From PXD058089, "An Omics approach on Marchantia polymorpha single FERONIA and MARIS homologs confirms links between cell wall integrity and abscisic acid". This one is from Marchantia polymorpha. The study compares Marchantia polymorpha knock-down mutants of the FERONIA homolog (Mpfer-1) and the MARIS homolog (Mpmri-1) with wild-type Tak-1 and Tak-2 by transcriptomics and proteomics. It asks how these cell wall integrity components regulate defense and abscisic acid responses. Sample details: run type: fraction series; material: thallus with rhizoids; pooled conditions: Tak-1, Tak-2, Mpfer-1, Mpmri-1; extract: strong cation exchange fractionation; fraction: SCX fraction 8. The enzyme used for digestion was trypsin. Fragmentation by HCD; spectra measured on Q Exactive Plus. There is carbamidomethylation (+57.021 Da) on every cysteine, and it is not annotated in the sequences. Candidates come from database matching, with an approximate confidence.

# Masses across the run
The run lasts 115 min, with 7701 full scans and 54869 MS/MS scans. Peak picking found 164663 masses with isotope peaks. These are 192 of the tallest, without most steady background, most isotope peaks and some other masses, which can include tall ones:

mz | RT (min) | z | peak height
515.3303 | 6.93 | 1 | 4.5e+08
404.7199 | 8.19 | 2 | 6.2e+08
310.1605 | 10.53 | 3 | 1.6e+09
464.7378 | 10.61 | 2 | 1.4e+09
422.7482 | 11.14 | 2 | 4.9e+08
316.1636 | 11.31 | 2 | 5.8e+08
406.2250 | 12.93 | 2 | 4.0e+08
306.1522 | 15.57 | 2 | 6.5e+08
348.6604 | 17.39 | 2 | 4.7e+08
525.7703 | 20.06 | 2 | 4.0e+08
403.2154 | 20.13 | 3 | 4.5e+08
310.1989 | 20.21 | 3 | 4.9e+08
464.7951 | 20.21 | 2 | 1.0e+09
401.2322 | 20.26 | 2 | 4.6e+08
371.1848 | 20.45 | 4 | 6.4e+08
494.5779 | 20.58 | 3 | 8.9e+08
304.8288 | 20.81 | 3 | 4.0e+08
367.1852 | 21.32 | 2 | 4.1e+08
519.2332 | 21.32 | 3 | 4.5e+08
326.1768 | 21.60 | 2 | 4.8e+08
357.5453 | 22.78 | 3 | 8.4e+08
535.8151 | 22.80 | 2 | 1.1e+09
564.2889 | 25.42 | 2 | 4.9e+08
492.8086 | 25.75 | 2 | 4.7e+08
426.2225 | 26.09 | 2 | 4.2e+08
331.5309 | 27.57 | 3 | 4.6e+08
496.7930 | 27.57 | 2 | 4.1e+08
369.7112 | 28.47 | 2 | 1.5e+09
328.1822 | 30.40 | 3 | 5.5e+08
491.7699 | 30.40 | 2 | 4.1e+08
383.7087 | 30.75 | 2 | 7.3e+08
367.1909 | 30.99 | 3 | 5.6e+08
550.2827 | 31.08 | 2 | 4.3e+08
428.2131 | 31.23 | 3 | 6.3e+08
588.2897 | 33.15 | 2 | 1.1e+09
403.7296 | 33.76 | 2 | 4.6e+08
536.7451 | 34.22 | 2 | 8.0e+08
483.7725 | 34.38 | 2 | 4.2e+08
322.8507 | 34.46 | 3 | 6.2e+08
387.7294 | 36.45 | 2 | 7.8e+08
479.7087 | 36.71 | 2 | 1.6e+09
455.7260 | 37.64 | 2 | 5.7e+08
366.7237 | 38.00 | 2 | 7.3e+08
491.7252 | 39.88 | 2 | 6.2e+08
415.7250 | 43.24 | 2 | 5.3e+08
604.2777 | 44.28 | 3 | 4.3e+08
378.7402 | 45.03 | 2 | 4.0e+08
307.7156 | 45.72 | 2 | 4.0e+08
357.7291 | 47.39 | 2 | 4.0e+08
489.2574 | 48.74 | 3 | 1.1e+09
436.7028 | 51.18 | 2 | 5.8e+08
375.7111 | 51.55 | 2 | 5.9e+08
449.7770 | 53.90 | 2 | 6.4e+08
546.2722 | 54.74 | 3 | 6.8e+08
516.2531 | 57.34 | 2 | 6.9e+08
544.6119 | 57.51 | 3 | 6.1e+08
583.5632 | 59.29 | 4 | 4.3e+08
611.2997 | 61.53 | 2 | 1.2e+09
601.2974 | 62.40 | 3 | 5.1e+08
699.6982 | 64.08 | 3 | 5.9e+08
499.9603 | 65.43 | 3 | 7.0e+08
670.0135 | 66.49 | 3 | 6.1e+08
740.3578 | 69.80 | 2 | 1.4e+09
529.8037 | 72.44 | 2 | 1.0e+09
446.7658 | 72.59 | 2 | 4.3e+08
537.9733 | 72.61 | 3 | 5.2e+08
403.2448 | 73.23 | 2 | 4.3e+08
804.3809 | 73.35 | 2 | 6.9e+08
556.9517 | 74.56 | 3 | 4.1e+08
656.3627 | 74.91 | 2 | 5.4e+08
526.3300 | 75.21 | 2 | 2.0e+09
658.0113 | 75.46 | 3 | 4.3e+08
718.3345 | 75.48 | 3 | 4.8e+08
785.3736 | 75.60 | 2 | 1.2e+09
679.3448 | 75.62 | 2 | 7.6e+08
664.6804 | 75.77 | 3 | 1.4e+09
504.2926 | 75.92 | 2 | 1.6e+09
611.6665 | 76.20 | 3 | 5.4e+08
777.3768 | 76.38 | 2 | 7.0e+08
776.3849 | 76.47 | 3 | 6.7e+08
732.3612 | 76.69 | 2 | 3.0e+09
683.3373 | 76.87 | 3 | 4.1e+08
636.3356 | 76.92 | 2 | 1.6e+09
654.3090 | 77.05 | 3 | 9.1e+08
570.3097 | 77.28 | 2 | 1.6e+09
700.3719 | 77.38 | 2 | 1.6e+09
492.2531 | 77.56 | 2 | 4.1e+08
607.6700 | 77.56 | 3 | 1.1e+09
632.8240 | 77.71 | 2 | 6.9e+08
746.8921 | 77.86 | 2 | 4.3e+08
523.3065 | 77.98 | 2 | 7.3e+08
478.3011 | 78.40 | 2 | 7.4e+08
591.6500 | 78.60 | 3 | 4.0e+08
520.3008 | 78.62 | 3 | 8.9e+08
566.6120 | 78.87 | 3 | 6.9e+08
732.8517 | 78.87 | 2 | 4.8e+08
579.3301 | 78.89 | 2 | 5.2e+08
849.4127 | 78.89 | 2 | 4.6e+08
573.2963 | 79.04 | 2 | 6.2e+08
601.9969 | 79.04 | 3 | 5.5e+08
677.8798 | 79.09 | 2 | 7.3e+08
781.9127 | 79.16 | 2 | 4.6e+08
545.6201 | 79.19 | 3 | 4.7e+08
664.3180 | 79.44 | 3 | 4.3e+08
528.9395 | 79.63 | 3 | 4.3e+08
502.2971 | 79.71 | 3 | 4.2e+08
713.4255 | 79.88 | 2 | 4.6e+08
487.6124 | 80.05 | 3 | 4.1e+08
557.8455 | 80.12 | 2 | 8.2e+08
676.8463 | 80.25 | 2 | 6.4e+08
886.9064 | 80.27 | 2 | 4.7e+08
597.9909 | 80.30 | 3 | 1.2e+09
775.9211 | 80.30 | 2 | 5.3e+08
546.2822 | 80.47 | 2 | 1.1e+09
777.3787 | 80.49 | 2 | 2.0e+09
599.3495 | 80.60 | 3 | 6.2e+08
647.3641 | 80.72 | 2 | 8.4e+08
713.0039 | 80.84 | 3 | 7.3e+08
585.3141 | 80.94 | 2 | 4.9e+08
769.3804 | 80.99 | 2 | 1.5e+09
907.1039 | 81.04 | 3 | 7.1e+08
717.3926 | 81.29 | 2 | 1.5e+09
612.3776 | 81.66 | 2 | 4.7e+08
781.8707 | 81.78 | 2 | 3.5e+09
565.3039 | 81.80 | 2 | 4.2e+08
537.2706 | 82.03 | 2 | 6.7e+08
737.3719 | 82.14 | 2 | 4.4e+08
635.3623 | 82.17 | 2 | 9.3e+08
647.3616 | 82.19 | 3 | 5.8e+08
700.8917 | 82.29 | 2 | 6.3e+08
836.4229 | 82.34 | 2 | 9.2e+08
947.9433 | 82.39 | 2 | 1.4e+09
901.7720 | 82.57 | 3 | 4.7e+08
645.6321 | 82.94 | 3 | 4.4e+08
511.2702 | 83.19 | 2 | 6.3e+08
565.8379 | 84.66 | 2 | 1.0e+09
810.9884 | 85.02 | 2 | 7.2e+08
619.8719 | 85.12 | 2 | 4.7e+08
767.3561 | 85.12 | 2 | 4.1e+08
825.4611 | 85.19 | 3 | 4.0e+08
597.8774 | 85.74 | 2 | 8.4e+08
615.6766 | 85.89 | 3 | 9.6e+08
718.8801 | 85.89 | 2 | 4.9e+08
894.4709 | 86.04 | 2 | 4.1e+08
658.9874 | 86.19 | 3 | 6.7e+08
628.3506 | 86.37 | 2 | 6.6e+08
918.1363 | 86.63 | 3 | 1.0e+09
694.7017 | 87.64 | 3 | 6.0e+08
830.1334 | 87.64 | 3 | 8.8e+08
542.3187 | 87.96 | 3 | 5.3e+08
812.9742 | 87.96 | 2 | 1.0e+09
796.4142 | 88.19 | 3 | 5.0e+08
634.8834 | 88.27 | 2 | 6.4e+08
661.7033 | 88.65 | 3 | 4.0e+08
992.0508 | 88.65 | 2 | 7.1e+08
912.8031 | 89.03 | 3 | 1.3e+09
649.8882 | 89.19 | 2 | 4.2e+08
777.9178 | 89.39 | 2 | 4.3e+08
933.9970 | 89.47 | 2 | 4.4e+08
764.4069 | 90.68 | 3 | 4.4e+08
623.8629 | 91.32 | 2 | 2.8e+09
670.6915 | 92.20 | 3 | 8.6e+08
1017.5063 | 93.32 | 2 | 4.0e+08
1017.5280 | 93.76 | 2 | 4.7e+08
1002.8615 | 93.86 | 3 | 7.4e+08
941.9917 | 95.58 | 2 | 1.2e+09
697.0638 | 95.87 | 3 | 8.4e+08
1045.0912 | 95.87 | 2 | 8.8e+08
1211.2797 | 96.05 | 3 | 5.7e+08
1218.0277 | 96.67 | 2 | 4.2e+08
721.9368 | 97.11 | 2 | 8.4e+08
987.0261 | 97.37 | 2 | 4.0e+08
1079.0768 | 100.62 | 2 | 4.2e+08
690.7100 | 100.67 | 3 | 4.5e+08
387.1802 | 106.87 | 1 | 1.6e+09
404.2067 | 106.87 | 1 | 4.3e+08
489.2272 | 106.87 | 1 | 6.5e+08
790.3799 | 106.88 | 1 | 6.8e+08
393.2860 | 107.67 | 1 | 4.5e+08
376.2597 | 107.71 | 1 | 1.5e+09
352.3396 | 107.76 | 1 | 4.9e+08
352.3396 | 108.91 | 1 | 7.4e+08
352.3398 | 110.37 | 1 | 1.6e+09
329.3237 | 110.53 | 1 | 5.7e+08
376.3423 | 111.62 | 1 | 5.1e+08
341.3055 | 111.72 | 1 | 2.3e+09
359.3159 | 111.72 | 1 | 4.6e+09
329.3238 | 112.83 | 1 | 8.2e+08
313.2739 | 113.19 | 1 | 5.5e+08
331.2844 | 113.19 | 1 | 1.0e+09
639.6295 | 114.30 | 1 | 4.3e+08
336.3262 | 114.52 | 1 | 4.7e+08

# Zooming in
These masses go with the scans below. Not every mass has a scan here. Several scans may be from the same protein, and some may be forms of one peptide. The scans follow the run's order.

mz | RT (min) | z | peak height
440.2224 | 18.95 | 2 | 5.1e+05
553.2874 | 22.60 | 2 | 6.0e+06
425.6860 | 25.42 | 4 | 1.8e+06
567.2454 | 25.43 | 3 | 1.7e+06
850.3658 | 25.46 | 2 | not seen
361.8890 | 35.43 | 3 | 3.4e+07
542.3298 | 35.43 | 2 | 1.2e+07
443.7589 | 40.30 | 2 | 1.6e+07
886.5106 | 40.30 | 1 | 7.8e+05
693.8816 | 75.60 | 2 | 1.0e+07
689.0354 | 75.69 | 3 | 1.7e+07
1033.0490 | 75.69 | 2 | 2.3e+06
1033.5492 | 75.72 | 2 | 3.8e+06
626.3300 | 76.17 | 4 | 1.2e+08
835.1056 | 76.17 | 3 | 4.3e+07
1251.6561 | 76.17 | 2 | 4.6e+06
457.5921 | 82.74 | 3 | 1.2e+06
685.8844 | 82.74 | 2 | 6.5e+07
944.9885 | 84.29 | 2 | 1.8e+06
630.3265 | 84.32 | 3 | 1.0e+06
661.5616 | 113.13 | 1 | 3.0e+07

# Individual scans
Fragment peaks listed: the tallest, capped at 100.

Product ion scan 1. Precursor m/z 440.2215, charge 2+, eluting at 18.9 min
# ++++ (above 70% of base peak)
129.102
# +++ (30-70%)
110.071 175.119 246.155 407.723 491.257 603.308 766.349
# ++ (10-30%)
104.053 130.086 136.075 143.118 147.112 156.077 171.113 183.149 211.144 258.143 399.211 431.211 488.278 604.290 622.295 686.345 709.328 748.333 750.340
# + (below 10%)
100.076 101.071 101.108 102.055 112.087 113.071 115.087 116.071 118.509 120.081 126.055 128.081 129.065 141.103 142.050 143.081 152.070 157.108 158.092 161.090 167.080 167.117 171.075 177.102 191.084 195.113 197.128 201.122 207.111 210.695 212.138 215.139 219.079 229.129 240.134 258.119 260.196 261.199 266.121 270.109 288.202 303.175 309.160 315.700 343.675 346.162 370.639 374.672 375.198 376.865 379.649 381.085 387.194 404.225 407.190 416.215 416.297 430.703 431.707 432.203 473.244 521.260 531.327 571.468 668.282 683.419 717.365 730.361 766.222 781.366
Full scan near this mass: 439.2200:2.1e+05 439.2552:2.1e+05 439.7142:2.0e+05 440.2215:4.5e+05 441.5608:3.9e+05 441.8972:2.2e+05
Peptide: IGSMSTGAR, probability 99%
From: protein-synthesizing GTPase (AXG93_891s1120, A0A176VKA8)
Fragment matches: 104.05 M immonium | 112.09 R-NH3 immonium | 143.12 a2 | 157.11 y1-H2O | 158.09 y1-NH3 | 171.11 b2 | 175.12 y1 | 229.13 y2-NH3 | 240.13 b3-H2O | 246.16 y2 | 258.14 b3 | 303.18 y3 | 346.16 y7-H2O(2+) | 374.67 y8-H2O(2+) | 387.19 y4-NH3 | 404.23 y4 | 431.21 parent-H2O(2+) | 431.71 parent-NH3(2+) | 473.24 y5-H2O | 491.26 y5 | 604.29 y6-H2O | 622.30 y6 | 709.33 y7 | 748.33 y8-H2O | 766.35 y8

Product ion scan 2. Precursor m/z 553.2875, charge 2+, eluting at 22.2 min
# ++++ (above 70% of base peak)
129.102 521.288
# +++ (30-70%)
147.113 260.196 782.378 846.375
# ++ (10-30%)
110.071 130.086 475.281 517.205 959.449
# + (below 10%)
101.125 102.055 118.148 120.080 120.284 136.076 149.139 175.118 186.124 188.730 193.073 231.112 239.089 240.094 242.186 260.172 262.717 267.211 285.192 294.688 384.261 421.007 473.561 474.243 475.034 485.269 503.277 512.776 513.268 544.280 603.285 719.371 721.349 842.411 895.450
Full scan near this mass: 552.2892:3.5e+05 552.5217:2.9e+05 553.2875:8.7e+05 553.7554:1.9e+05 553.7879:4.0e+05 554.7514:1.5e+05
Peptide: RGLM(ox)EQDLK, probability 75%; or other, probability 25%
From: protein-synthesizing GTPase (AXG93_891s1120, A0A176VKA8), if the peptide is right
Fragment matches: 102.06 E immonium | 129.10 y1-H2O | 130.09 y1-NH3 | 147.11 y1 | 242.19 y2-H2O | 260.20 y2 | 474.24 b4 | 485.27 y4-H2O | 503.28 y4 | 544.28 parent-H2O(2+) | 603.29 b5 | 846.38 b7 | 895.45 b8-CH4SO | 959.45 b8

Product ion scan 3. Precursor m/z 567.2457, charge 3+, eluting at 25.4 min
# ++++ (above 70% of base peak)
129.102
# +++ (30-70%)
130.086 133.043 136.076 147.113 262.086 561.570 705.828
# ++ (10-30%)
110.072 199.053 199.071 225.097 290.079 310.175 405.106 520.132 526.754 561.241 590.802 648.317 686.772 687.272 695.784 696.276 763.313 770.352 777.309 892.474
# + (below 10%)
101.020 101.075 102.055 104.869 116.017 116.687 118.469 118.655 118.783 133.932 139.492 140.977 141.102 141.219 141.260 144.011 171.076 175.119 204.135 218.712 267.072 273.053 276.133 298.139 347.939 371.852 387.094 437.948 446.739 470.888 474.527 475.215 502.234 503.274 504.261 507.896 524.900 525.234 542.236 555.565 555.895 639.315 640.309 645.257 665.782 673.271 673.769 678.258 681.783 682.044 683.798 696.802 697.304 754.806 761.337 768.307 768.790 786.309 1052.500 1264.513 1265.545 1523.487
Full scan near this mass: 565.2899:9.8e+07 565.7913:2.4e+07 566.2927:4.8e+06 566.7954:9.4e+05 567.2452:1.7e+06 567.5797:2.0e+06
Peptide: CEDDKCPRPMTYK, probability 99%
From: protein-synthesizing GTPase (AXG93_891s1120, A0A176VKA8)
Fragment matches: 102.06 E immonium | 129.10 y1-H2O | 130.09 y1-NH3 | 133.04 a1 | 136.08 Y immonium | 147.11 y1 | 262.09 a2 | 290.08 b2 | 310.18 y2 | 387.09 b3-H2O | 405.11 b3 | 446.74 y7(2+) | 470.89 y11(3+) | 520.13 b4 | 525.23 y4-NH3 | 526.75 y8(2+) | 561.24 parent-H2O(3+) | 561.57 parent-NH3(3+) | 590.80 y9(2+) | 639.32 y5 | 645.26 b10(2+) | 648.32 y10(2+) | 686.77 b11-H2O(2+) | 687.27 b11-NH3(2+) | 695.78 b11(2+) | 705.83 y11(2+) | 761.34 y12-H2O(2+) | 768.31 b12-H2O(2+) | 768.79 b12-NH3(2+) | 770.35 y12(2+) | 777.31 b12(2+) | 892.47 y7 | 1052.50 y8

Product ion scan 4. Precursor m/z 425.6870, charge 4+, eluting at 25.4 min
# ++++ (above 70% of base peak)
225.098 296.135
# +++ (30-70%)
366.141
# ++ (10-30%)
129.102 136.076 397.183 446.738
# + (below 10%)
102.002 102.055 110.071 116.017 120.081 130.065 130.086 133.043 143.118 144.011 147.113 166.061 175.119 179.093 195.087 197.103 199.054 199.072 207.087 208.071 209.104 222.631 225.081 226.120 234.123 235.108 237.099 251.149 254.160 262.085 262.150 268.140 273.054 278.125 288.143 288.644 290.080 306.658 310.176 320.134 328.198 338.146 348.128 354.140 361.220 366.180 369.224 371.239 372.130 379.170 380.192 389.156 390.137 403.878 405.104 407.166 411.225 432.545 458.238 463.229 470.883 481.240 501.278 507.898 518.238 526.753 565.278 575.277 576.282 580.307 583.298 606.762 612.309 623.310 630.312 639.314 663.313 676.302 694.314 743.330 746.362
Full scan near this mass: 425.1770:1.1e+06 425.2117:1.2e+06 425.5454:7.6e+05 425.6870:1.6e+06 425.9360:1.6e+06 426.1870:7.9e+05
The same neutral mass as scan 3, at another charge and at about the same time. Shared peaks include scan 3's b2, b3, y1, y2, y5, y7(2+), y8(2+) and y11(3+).
Peptide: CEDDKCPRPMTYK, probability 90%
From: protein-synthesizing GTPase (AXG93_891s1120, A0A176VKA8)
Fragment matches: 102.06 E immonium | 129.10 y1-H2O | 130.09 y1-NH3 | 133.04 a1 | 136.08 Y immonium | 147.11 y1 | 262.09 a2 | 290.08 b2 | 310.18 y2 | 405.10 b3 | 411.23 y3 | 432.55 y10(3+) | 446.74 y7(2+) | 470.88 y11(3+) | 518.24 y8-NH3(2+) | 526.75 y8(2+) | 639.31 y5
Another precursor seems to contribute: LHETVEGM(ox)VSR (3+, m/z 425.21): 175.12 y1 | 251.15 b2 | 262.15 y2 | 361.22 y3 | 380.19 b3 | 481.24 b4 | 565.28 y5 | 580.31 b5 | 694.31 y6

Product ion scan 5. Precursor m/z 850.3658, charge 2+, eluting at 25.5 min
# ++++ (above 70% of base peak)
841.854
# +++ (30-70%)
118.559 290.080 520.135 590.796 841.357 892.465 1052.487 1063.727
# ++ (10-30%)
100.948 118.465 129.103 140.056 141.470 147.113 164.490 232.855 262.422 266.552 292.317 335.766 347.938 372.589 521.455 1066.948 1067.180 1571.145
The same neutral mass as scan 3, at another charge and at about the same time. The peaks in common include scan 3's b2, b4, y1, y7, y8 and y9(2+).
Peptide: CEDDKCPRPMTYK, probability 90%
From: protein-synthesizing GTPase (AXG93_891s1120, A0A176VKA8)
Fragment matches: 129.10 y1-H2O | 147.11 y1 | 290.08 b2 | 520.14 b4 | 590.80 y9(2+) | 841.36 parent-H2O(2+) | 841.85 parent-NH3(2+) | 892.47 y7 | 1052.49 y8

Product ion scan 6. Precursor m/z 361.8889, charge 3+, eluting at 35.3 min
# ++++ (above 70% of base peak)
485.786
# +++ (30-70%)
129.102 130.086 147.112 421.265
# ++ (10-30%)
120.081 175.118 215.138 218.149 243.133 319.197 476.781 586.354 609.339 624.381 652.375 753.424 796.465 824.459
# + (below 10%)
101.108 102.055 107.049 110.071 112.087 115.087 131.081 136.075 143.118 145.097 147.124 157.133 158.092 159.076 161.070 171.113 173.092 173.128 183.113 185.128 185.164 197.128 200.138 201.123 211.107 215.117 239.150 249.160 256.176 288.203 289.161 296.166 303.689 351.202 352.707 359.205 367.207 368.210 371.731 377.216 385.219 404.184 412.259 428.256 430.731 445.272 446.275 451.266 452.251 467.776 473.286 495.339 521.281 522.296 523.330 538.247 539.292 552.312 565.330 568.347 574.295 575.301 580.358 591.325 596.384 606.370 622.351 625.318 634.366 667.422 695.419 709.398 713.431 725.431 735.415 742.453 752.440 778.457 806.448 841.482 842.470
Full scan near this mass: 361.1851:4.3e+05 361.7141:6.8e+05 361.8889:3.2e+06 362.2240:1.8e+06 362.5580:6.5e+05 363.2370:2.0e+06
Peptide: IEVRPGITAK, probability 99%
From: protein-synthesizing GTPase (AXG93_891s1120, A0A176VKA8)
Fragment matches: 101.11 K immonium | 102.06 E immonium | 112.09 R-NH3 immonium | 129.10 y1-H2O | 130.09 y1-NH3 | 143.12 GI-CO internal | 145.10 TA-CO internal | 147.11 y1 | 171.11 GI internal | 173.09 TA internal | 200.14 y2-H2O | 201.12 y2-NH3 | 215.14 a2 | 218.15 y2 | 243.13 b2 | 256.18 VR internal | 319.20 y3 | 367.21 EVR-H2O internal | 371.73 y7(2+) | 385.22 EVR internal | 412.26 y8-H2O(2+) | 421.27 y8(2+) | 476.78 y9-H2O(2+) | 485.79 y9(2+) | 568.35 y6-H2O | 586.35 y6 | 624.38 a6 | 634.37 b6-H2O | 652.38 b6 | 725.43 y7-NH3 | 742.45 y7

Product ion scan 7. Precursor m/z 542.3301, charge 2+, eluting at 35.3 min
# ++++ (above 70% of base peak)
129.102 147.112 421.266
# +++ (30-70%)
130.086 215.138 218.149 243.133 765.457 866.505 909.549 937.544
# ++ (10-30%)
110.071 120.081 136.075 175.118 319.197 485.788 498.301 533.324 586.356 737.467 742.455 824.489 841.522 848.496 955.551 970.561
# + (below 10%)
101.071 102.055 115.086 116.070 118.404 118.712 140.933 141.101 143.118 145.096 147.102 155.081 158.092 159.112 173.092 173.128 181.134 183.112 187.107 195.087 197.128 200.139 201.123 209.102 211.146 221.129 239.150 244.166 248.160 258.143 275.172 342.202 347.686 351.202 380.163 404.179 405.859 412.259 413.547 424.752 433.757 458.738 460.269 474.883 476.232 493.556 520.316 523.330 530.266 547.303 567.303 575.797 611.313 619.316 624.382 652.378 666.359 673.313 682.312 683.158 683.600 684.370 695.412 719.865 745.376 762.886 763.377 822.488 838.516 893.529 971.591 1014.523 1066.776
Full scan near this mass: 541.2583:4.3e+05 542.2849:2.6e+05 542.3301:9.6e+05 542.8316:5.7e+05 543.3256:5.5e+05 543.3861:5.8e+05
The same neutral mass as scan 6, at another charge and at about the same time. The peaks in common include scan 6's b6, y1, y2, y3, y6, y7, y8(2+) and y9(2+).
Peptide: IEVRPGITAK, probability 99%
From: protein-synthesizing GTPase (AXG93_891s1120, A0A176VKA8)
Fragment matches: 102.06 E immonium | 129.10 y1-H2O | 130.09 y1-NH3 | 145.10 TA-CO internal | 147.11 y1 | 155.08 PG internal | 173.09 TA internal | 200.14 y2-H2O | 201.12 y2-NH3 | 215.14 a2 | 218.15 y2 | 243.13 b2 | 319.20 y3 | 342.20 b3 | 412.26 y8-H2O(2+) | 421.27 y8(2+) | 424.75 b8-H2O(2+) | 433.76 b8(2+) | 460.27 b9-H2O(2+) | 485.79 y9(2+) | 498.30 b4 | 533.32 parent-H2O(2+) | 586.36 y6 | 624.38 a6 | 652.38 b6 | 737.47 a7 | 742.46 y7 | 765.46 b7 | 824.49 y8-NH3 | 838.52 a8 | 841.52 y8 | 848.50 b8-H2O | 866.51 b8 | 909.55 a9 | 937.54 b9 | 970.56 y9

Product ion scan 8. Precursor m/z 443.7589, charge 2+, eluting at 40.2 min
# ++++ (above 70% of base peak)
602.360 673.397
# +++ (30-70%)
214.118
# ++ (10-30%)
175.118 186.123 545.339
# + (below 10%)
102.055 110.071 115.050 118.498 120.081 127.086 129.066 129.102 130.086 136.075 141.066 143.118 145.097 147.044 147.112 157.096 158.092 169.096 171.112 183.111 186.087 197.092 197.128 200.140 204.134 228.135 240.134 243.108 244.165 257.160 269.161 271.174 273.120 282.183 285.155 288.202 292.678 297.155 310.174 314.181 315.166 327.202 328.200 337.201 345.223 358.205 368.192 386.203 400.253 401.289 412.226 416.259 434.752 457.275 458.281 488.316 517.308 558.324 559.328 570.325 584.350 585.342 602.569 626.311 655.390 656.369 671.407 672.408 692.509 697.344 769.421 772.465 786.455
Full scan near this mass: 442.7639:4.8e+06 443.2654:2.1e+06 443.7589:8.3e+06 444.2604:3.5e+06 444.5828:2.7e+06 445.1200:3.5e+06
Peptide: GGVAGGSILR, probability 99%
From: protein-synthesizing GTPase (AXG93_891s1120, A0A176VKA8)
Fragment matches: 115.05 b2 | 129.07 AG internal | 129.10 GV-CO internal | 143.12 VA-CO internal | 157.10 GV internal | 158.09 y1-NH3 | 171.11 VA internal | 175.12 y1 | 186.09 AGG internal | 186.12 a3 | 214.12 b3 | 228.14 GVA internal | 257.16 a4 | 271.17 y2-NH3 | 273.12 AGGS internal | 285.16 b4 | 288.20 y2 | 292.68 y6-H2O(2+) | 315.17 GGSI internal | 328.20 y7-H2O(2+) | 337.20 y7(2+) | 401.29 y3 | 434.75 parent-H2O(2+) | 488.32 y4 | 545.34 y5 | 584.35 y6-H2O | 602.36 y6 | 655.39 y7-H2O | 656.37 y7-NH3 | 673.40 y7 | 772.47 y8

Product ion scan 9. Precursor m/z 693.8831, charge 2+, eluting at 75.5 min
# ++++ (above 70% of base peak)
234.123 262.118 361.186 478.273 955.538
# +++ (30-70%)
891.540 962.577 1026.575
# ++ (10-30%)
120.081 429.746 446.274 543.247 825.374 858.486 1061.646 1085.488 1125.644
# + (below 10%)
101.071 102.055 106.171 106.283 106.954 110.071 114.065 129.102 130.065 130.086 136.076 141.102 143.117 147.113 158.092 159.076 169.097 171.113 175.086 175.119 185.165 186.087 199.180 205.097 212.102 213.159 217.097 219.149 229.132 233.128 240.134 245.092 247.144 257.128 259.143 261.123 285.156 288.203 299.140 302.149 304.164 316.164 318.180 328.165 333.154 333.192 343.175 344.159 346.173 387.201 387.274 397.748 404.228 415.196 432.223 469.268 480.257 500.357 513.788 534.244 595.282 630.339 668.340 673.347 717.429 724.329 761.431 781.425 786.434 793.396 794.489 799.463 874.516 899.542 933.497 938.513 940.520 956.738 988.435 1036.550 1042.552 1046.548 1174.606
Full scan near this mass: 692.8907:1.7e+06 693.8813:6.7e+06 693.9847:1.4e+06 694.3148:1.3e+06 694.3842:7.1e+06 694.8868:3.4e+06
Peptide: NFVAPPNM(ox)IVIR, probability 99%
From: protein-synthesizing GTPase (AXG93_891s1120, A0A176VKA8)
Fragment matches: 120.08 F immonium | 141.10 AP-CO internal | 143.12 VA-CO internal | 158.09 y1-NH3 | 169.10 AP internal | 171.11 VA internal | 175.12 y1 | 185.17 IV-CO internal | 212.10 PN internal | 213.16 IV internal | 219.15 FV-CO internal | 234.12 a2 | 245.09 b2-NH3 | 247.14 FV internal | 262.12 b2 | 288.20 y2 | 318.18 FVA internal | 333.19 a3 | 343.18 b3-H2O | 344.16 b3-NH3 | 361.19 b3 | 387.27 y3 | 397.75 y7-CH4SO(2+) | 404.23 a4 | 415.20 b4-NH3 | 429.75 y7(2+) | 432.22 b4 | 446.27 y8-CH4SO(2+) | 478.27 y8(2+) | 500.36 y4 | 513.79 y9(2+) | 668.34 PPNM(ox)IV internal | 761.43 y6 | 794.49 y7-CH4SO | 858.49 y7 | 891.54 y8-CH4SO | 938.51 y8-NH3 | 955.54 y8 | 962.58 y9-CH4SO | 1026.58 y9 | 1061.65 y10-CH4SO | 1125.64 y10
Another precursor seems to contribute: FGVPYTEDSFAR (2+, m/z 694.83): 205.10 b2 | 304.16 b3 | 480.26 y4 | 595.28 y5 | 724.33 y6 | 825.37 y7 | 988.44 y8 | 1085.49 y9

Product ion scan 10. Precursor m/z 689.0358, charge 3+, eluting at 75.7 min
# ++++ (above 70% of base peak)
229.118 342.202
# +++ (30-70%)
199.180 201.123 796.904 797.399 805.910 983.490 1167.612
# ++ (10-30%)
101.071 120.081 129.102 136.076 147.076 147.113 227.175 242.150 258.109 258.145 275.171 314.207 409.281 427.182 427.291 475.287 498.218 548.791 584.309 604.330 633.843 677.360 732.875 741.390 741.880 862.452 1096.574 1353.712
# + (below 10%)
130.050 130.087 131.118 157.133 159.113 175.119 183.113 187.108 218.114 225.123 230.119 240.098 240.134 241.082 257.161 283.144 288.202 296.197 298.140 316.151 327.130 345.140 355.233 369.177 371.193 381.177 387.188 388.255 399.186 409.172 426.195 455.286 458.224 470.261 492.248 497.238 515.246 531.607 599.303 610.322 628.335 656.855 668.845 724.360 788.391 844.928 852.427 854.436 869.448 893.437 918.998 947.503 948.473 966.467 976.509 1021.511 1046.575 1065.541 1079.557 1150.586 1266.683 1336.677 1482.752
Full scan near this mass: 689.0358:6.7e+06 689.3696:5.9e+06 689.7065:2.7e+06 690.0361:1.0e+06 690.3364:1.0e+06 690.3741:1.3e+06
Peptide: IDLIQESVAINQHESIQK, probability 99%
From: protein-synthesizing GTPase (AXG93_891s1120, A0A176VKA8)
Fragment matches: 101.07 Q immonium | 129.10 y1-H2O | 130.09 y1-NH3 | 147.11 y1 | 159.11 SV-CO internal | 187.11 SV internal | 199.18 LI-CO internal | 201.12 a2 | 227.18 LI internal | 229.12 b2 | 240.10 QE-H2O internal | 242.15 IQ internal | 257.16 y2-H2O | 258.11 QE internal | 258.15 y2-NH3 | 275.17 y2 | 298.14 ESV-H2O internal | 314.21 a3 | 316.15 ESV internal | 327.13 QES-H2O internal | 342.20 b3 | 345.14 QES internal | 355.23 LIQ internal | 371.19 IQE internal | 387.19 ESVA internal | 388.26 y3 | 427.29 a4 | 455.29 b4 | 458.22 IQES internal | 470.26 DLIQ internal | 475.29 y4 | 492.25 y8(2+) | 548.79 y9(2+) | 584.31 y10(2+) | 604.33 y5 | 633.84 y11(2+) | 668.85 y12-NH3(2+) | 677.36 y12(2+) | 724.36 y6-NH3 | 732.88 y13-H2O(2+) | 741.39 y6 | 741.88 y13(2+) | 796.90 y14-H2O(2+) | 797.40 y14-NH3(2+) | 805.91 y14(2+) | 852.43 y7-NH3 | 862.45 y15(2+) | 869.45 y7 | 919.00 y16(2+) | 966.47 y8-NH3 | 976.51 y17(2+) | 983.49 y8 | 1079.56 y9-NH3 | 1096.57 y9 | 1150.59 y10-NH3 | 1167.61 y10 | 1266.68 y11 | 1336.68 y12-NH3 | 1353.71 y12 | 1482.75 y13

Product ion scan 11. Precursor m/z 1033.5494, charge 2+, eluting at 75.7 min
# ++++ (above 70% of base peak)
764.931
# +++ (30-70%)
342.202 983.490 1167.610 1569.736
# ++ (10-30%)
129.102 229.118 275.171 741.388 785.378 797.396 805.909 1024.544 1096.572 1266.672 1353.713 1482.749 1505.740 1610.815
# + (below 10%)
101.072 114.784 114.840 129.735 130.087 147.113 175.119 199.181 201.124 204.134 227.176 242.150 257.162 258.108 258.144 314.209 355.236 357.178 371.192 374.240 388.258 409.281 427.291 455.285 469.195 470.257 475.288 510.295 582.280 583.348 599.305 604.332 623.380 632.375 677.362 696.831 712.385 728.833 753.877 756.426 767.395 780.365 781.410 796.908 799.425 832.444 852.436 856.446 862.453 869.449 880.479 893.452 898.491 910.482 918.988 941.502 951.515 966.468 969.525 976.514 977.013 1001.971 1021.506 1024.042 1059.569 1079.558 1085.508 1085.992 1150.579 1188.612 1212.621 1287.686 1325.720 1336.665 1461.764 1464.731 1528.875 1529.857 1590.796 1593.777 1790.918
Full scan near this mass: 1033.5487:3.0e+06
Peptide: IDLIQESVAINQHESIQK as its M+1 isotope, probability 99%
From: protein-synthesizing GTPase (AXG93_891s1120, A0A176VKA8)
Fragment matches: 101.07 Q immonium | 129.10 y1-H2O | 130.09 y1-NH3 | 147.11 y1 | 199.18 LI-CO internal | 201.12 a2 | 227.18 LI internal | 229.12 b2 | 242.15 IQ internal | 257.16 y2-H2O | 258.11 QE internal | 258.14 y2-NH3 | 275.17 y2 | 314.21 a3 | 342.20 b3 | 355.24 LIQ internal | 371.19 IQE internal | 388.26 y3 | 427.29 a4 | 455.29 b4 | 470.26 DLIQ internal | 475.29 y4 | 583.35 b5 | 604.33 y5 | 677.36 y12(2+) | 712.39 b6 | 741.39 y6 | 781.41 b7-H2O | 796.91 y14-H2O(2+) | 797.40 y14-NH3(2+) | 799.43 b7 | 805.91 y14(2+) | 862.45 y15(2+) | 869.45 y7 | 880.48 b8-H2O | 898.49 b8 | 910.48 y16-NH3(2+) | 918.99 y16(2+) | 951.52 b9-H2O | 966.47 y8-NH3 | 969.53 b9 | 976.51 y17(2+) | 977.01 y17(2+) isotope | 983.49 y8 | 1024.04 parent-H2O(2+) | 1024.54 parent-NH3(2+) | 1079.56 y9-NH3 | 1096.57 y9 | 1150.58 y10-NH3 | 1167.61 y10 | 1266.67 y11 | 1336.67 y12-NH3 | 1353.71 y12 | 1461.76 b13 | 1464.73 y13-H2O | 1482.75 y13 | 1590.80 b14 | 1593.78 y14-NH3 | 1610.82 y14 | 1790.92 b16

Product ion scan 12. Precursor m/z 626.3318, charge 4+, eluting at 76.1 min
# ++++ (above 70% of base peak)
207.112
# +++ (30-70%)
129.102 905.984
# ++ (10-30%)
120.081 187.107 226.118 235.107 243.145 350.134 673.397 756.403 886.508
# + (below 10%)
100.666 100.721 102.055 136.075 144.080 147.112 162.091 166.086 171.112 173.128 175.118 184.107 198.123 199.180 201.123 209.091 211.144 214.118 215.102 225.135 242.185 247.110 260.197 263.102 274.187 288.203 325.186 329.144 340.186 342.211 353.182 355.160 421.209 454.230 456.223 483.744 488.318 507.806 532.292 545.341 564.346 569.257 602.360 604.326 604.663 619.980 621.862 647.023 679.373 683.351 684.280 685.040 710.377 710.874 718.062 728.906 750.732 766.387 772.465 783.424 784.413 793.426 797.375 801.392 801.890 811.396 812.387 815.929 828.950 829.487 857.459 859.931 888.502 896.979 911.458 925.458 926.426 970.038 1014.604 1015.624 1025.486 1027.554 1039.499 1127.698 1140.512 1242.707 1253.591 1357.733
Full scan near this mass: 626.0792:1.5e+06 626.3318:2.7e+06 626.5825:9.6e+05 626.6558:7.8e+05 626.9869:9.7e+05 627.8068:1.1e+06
Peptide: SFDVNKPGAEVDDIKGGVAGGSILR as its M+1 isotope, probability 98%
From: protein-synthesizing GTPase (AXG93_891s1120, A0A176VKA8)
Fragment matches: 102.06 E immonium | 120.08 F immonium | 171.11 VA internal | 173.13 SI-CO internal | 175.12 y1 | 187.11 DV-CO internal | 201.12 SI internal | 207.11 a2 | 214.12 VN internal | 215.10 DV internal | 226.12 PGA internal | 235.11 b2 | 242.19 IK internal | 243.15 NK internal | 263.10 FD internal | 288.20 y2 | 329.14 DVN internal | 342.21 VNK internal | 350.13 b3 | 355.16 PGAE internal | 454.23 PGAEV internal | 488.32 y4 | 507.81 y11(2+) | 545.34 y5 | 564.35 y12(2+) | 569.26 PGAEVD internal | 602.36 y6 | 604.33 y19(3+) | 604.66 y19(3+) isotope | 621.86 y13(2+) | 647.02 y20(3+) | 673.40 y7 | 679.37 y14(2+) | 685.04 y21(3+) | 718.06 y22(3+) | 728.91 y15(2+) | 756.40 y23(3+) | 772.47 y8 | 793.43 y16(2+) | 828.95 y17(2+) | 829.49 y9 | 857.46 y18(2+) | 886.51 y10 | 896.98 y19-H2O(2+) | 905.98 y19(2+) | 970.04 y20(2+) | 1014.60 y11 | 1242.71 y13 | 1357.73 y14

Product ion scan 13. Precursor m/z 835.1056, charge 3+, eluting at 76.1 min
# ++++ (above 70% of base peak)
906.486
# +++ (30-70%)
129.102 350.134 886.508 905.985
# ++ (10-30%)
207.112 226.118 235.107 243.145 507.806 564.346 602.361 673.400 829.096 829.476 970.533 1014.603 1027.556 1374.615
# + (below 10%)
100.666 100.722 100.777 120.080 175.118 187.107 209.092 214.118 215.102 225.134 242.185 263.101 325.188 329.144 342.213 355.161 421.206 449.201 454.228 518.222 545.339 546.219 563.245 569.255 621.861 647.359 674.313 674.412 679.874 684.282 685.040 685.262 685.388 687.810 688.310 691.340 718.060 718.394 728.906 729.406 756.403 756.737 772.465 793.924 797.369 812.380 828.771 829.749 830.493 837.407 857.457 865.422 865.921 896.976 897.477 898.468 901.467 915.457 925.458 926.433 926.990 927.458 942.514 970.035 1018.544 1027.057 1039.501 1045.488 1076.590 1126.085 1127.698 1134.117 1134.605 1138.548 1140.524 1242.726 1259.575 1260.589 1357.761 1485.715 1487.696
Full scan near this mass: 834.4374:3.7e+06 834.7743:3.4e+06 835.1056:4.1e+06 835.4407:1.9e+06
Peptide: SFDVNKPGAEVDDIKGGVAGGSILR as its M+2 isotope, probability 99%
From: protein-synthesizing GTPase (AXG93_891s1120, A0A176VKA8)
Fragment matches: 120.08 F immonium | 175.12 y1 | 187.11 DV-CO internal | 207.11 a2 | 214.12 VN internal | 215.10 DV internal | 226.12 PGA internal | 235.11 b2 | 242.19 IK internal | 243.15 NK internal | 263.10 FD internal | 329.14 DVN internal | 342.21 VNK internal | 350.13 b3 | 355.16 PGAE internal | 421.21 a4 | 449.20 b4 | 454.23 PGAEV internal | 507.81 y11(2+) | 545.34 y5 | 546.22 b5-NH3 | 563.25 b5 | 564.35 y12(2+) | 569.26 PGAEVD internal | 602.36 y6 | 621.86 y13(2+) | 673.40 y7 | 674.31 b6-NH3 | 687.81 b13(2+) | 688.31 b13(2+) isotope | 691.34 b6 | 718.06 y22(3+) | 718.39 y22(3+) isotope | 728.91 y15(2+) | 729.41 y15(2+) isotope | 756.40 y23(3+) | 756.74 y23(3+) isotope | 772.47 y8 | 857.46 y18(2+) | 865.42 b17(2+) | 865.92 b17(2+) isotope | 886.51 y10 | 896.98 y19-H2O(2+) | 897.48 y19-NH3(2+) | 905.99 y19(2+) | 906.49 y19(2+) isotope | 970.04 y20(2+) | 970.53 y20(2+) isotope | 1014.60 y11 | 1018.54 y21-NH3(2+) | 1027.06 y21(2+) | 1027.56 y21(2+) isotope | 1045.49 b10 | 1076.59 y22(2+) | 1374.62 b13 | 1487.70 b14

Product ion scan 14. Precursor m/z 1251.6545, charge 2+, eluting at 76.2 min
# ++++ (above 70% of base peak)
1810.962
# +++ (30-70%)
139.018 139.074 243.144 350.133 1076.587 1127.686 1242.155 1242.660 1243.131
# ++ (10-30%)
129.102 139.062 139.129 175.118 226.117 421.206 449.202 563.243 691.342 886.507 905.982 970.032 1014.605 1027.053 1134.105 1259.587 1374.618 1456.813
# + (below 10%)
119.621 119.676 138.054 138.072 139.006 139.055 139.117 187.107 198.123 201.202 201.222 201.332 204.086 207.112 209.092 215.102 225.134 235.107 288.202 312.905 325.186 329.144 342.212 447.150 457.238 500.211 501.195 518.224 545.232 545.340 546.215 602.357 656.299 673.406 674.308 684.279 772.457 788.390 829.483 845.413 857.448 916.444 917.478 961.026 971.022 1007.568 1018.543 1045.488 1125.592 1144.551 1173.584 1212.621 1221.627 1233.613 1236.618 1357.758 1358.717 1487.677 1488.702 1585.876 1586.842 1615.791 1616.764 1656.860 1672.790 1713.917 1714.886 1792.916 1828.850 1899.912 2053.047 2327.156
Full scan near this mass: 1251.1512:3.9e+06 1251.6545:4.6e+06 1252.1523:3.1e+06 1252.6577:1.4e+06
Peptide: SFDVNKPGAEVDDIKGGVAGGSILR as its M+1 isotope, probability 99%
From: protein-synthesizing GTPase (AXG93_891s1120, A0A176VKA8)
Fragment matches: 175.12 y1 | 187.11 DV-CO internal | 207.11 a2 | 215.10 DV internal | 226.12 PGA internal | 235.11 b2 | 243.14 NK internal | 288.20 y2 | 329.14 DVN internal | 342.21 VNK internal | 350.13 b3 | 421.21 a4 | 449.20 b4 | 457.24 DVNK internal | 545.23 b5-H2O | 545.34 y5 | 546.22 b5-NH3 | 563.24 b5 | 602.36 y6 | 673.41 y7 | 674.31 b6-NH3 | 691.34 b6 | 772.46 y8 | 788.39 b7 | 829.48 y9 | 845.41 b8 | 857.45 y18(2+) | 886.51 y10 | 905.98 y19(2+) | 916.44 b9 | 961.03 y20-H2O(2+) | 970.03 y20(2+) | 1014.61 y11 | 1018.54 y21-NH3(2+) | 1027.05 y21(2+) | 1045.49 b10 | 1076.59 y22(2+) | 1125.59 y23-NH3(2+) | 1127.69 y12 | 1134.11 y23(2+) | 1144.55 b11 | 1242.16 parent-H2O(2+) | 1242.66 parent-NH3(2+) | 1259.59 b12 | 1357.76 y14 | 1374.62 b13 | 1456.81 y15 | 1487.68 b14 | 1585.88 y16 | 1615.79 b15 | 1656.86 y17 | 1672.79 b16 | 1713.92 y18 | 1810.96 y19 | 1899.91 b19 | 2327.16 b24

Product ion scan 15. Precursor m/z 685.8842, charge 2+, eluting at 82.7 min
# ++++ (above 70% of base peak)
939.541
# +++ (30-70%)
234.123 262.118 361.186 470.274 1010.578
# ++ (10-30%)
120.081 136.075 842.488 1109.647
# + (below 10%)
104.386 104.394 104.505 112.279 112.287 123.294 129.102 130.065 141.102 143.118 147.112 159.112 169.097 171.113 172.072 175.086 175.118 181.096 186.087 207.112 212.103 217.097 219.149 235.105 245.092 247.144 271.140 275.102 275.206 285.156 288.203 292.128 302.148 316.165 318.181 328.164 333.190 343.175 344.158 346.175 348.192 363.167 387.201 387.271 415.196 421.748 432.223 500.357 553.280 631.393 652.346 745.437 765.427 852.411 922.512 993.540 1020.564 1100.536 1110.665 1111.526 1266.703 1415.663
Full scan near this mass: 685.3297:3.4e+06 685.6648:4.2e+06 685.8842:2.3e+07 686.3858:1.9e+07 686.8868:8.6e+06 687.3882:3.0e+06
Compared with scan 9, this peptide measures about 16.00 Da lighter. The peaks in common include scan 9's b2, b3, b4, y1, y2, y3 and y4. Moved by the same mass, divided by the ion's charge: that scan's y6 to 745.44, y7 to 842.49, y7(2+) to 421.75, y8 to 939.54, y8(2+) to 470.27.
Peptide: NFVAPPNMIVIR, probability 99%
From: protein-synthesizing GTPase (AXG93_891s1120, A0A176VKA8)
Fragment matches: 120.08 F immonium | 141.10 AP-CO internal | 143.12 VA-CO internal | 169.10 AP internal | 171.11 VA internal | 175.12 y1 | 212.10 PN internal | 219.15 FV-CO internal | 234.12 a2 | 245.09 b2-NH3 | 247.14 FV internal | 262.12 b2 | 288.20 y2 | 318.18 FVA internal | 333.19 a3 | 343.18 b3-H2O | 344.16 b3-NH3 | 361.19 b3 | 387.27 y3 | 415.20 b4-NH3 | 421.75 y7(2+) | 432.22 b4 | 470.27 y8(2+) | 500.36 y4 | 553.28 PPNMI internal | 631.39 y5 | 652.35 PPNMIV internal | 745.44 y6 | 842.49 y7 | 922.51 y8-NH3 | 939.54 y8 | 1010.58 y9 | 1109.65 y10

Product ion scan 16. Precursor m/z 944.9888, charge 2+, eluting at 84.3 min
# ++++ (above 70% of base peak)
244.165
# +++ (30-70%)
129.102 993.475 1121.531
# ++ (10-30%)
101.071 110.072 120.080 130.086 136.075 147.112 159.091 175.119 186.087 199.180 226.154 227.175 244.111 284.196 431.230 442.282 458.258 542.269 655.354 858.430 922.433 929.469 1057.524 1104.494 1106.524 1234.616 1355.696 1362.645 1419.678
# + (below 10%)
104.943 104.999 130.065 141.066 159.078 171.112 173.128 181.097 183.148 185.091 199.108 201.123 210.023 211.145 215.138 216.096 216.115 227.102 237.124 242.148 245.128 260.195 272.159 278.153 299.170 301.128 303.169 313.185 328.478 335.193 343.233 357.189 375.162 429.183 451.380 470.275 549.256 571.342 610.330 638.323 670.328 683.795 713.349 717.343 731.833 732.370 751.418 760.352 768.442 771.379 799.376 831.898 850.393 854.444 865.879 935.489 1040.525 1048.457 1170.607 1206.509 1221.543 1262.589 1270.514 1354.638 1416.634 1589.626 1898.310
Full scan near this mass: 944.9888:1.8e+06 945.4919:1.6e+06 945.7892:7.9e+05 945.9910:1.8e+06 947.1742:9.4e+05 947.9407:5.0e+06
Peptide: LIGWGQIQAGM(ox)M(ox)LDVPK, probability 99%
From: protein-synthesizing GTPase (AXG93_891s1120, A0A176VKA8)
Fragment matches: 101.07 Q immonium | 129.10 y1-H2O | 130.09 y1-NH3 | 147.11 y1 | 159.09 W immonium | 171.11 IG internal | 186.09 GQ internal | 199.18 a2 | 226.15 y2-H2O | 227.18 b2 | 242.15 QI internal | 244.17 y2 | 284.20 b3 | 299.17 GQI internal | 301.13 GWG internal | 313.19 IQA internal | 343.23 y3 | 357.19 IGW internal | 429.18 GWGQ internal | 442.28 a4 | 458.26 y4 | 470.28 b4 | 571.34 y5 | 638.32 b6-NH3 | 655.35 b6 | 751.42 b7-NH3 | 768.44 b7 | 831.90 y15(2+) | 858.43 y8-CH4SO | 922.43 y8 | 929.47 y9-CH4SO | 993.48 y9 | 1057.52 y10-CH4SO | 1104.49 y10-NH3 | 1121.53 y10 | 1170.61 y11-CH4SO | 1234.62 y11 | 1355.70 y13-CH4SO | 1419.68 y13

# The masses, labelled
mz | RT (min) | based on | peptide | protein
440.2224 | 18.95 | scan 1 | IGSMSTGAR | protein-synthesizing GTPase (A0A176VKA8)
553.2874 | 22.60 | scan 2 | RGLM(ox)EQDLK (uncertain) | protein-synthesizing GTPase (A0A176VKA8), if the peptide is right
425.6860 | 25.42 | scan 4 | CEDDKCPRPMTYK | protein-synthesizing GTPase (A0A176VKA8)
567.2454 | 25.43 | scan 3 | CEDDKCPRPMTYK | protein-synthesizing GTPase (A0A176VKA8)
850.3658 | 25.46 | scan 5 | CEDDKCPRPMTYK | protein-synthesizing GTPase (A0A176VKA8)
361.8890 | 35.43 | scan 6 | IEVRPGITAK | protein-synthesizing GTPase (A0A176VKA8)
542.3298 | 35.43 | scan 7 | IEVRPGITAK | protein-synthesizing GTPase (A0A176VKA8)
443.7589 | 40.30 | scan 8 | GGVAGGSILR | protein-synthesizing GTPase (A0A176VKA8)
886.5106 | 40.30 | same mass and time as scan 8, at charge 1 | GGVAGGSILR | protein-synthesizing GTPase (A0A176VKA8)
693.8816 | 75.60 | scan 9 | NFVAPPNM(ox)IVIR | protein-synthesizing GTPase (A0A176VKA8)
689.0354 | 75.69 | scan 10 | IDLIQESVAINQHESIQK | protein-synthesizing GTPase (A0A176VKA8)
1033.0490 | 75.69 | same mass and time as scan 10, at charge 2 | IDLIQESVAINQHESIQK | protein-synthesizing GTPase (A0A176VKA8)
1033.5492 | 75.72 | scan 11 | IDLIQESVAINQHESIQK as its M+1 isotope | protein-synthesizing GTPase (A0A176VKA8)
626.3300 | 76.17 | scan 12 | SFDVNKPGAEVDDIKGGVAGGSILR as its M+1 isotope | protein-synthesizing GTPase (A0A176VKA8)
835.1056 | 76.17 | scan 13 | SFDVNKPGAEVDDIKGGVAGGSILR as its M+2 isotope | protein-synthesizing GTPase (A0A176VKA8)
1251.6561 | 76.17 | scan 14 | SFDVNKPGAEVDDIKGGVAGGSILR as its M+1 isotope | protein-synthesizing GTPase (A0A176VKA8)
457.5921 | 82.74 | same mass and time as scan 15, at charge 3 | NFVAPPNMIVIR | protein-synthesizing GTPase (A0A176VKA8)
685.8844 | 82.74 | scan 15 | NFVAPPNMIVIR | protein-synthesizing GTPase (A0A176VKA8)
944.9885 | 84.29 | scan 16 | LIGWGQIQAGM(ox)M(ox)LDVPK | protein-synthesizing GTPase (A0A176VKA8)
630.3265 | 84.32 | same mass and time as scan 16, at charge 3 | LIGWGQIQAGM(ox)M(ox)LDVPK | protein-synthesizing GTPase (A0A176VKA8)
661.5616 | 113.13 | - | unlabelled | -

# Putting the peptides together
- Scans 1, 3, 4, 5, 6, 7, 8, 9, 10, 11, 12, 13, 14, 15 and 16: 8 peptides of protein-synthesizing GTPase (AXG93_891s1120, A0A176VKA8). These scans cover residues 82-94, 184-201, 241-277, 286-295, 400-408 and 445-461 of its 474 residues. Scan 2 may belong here too.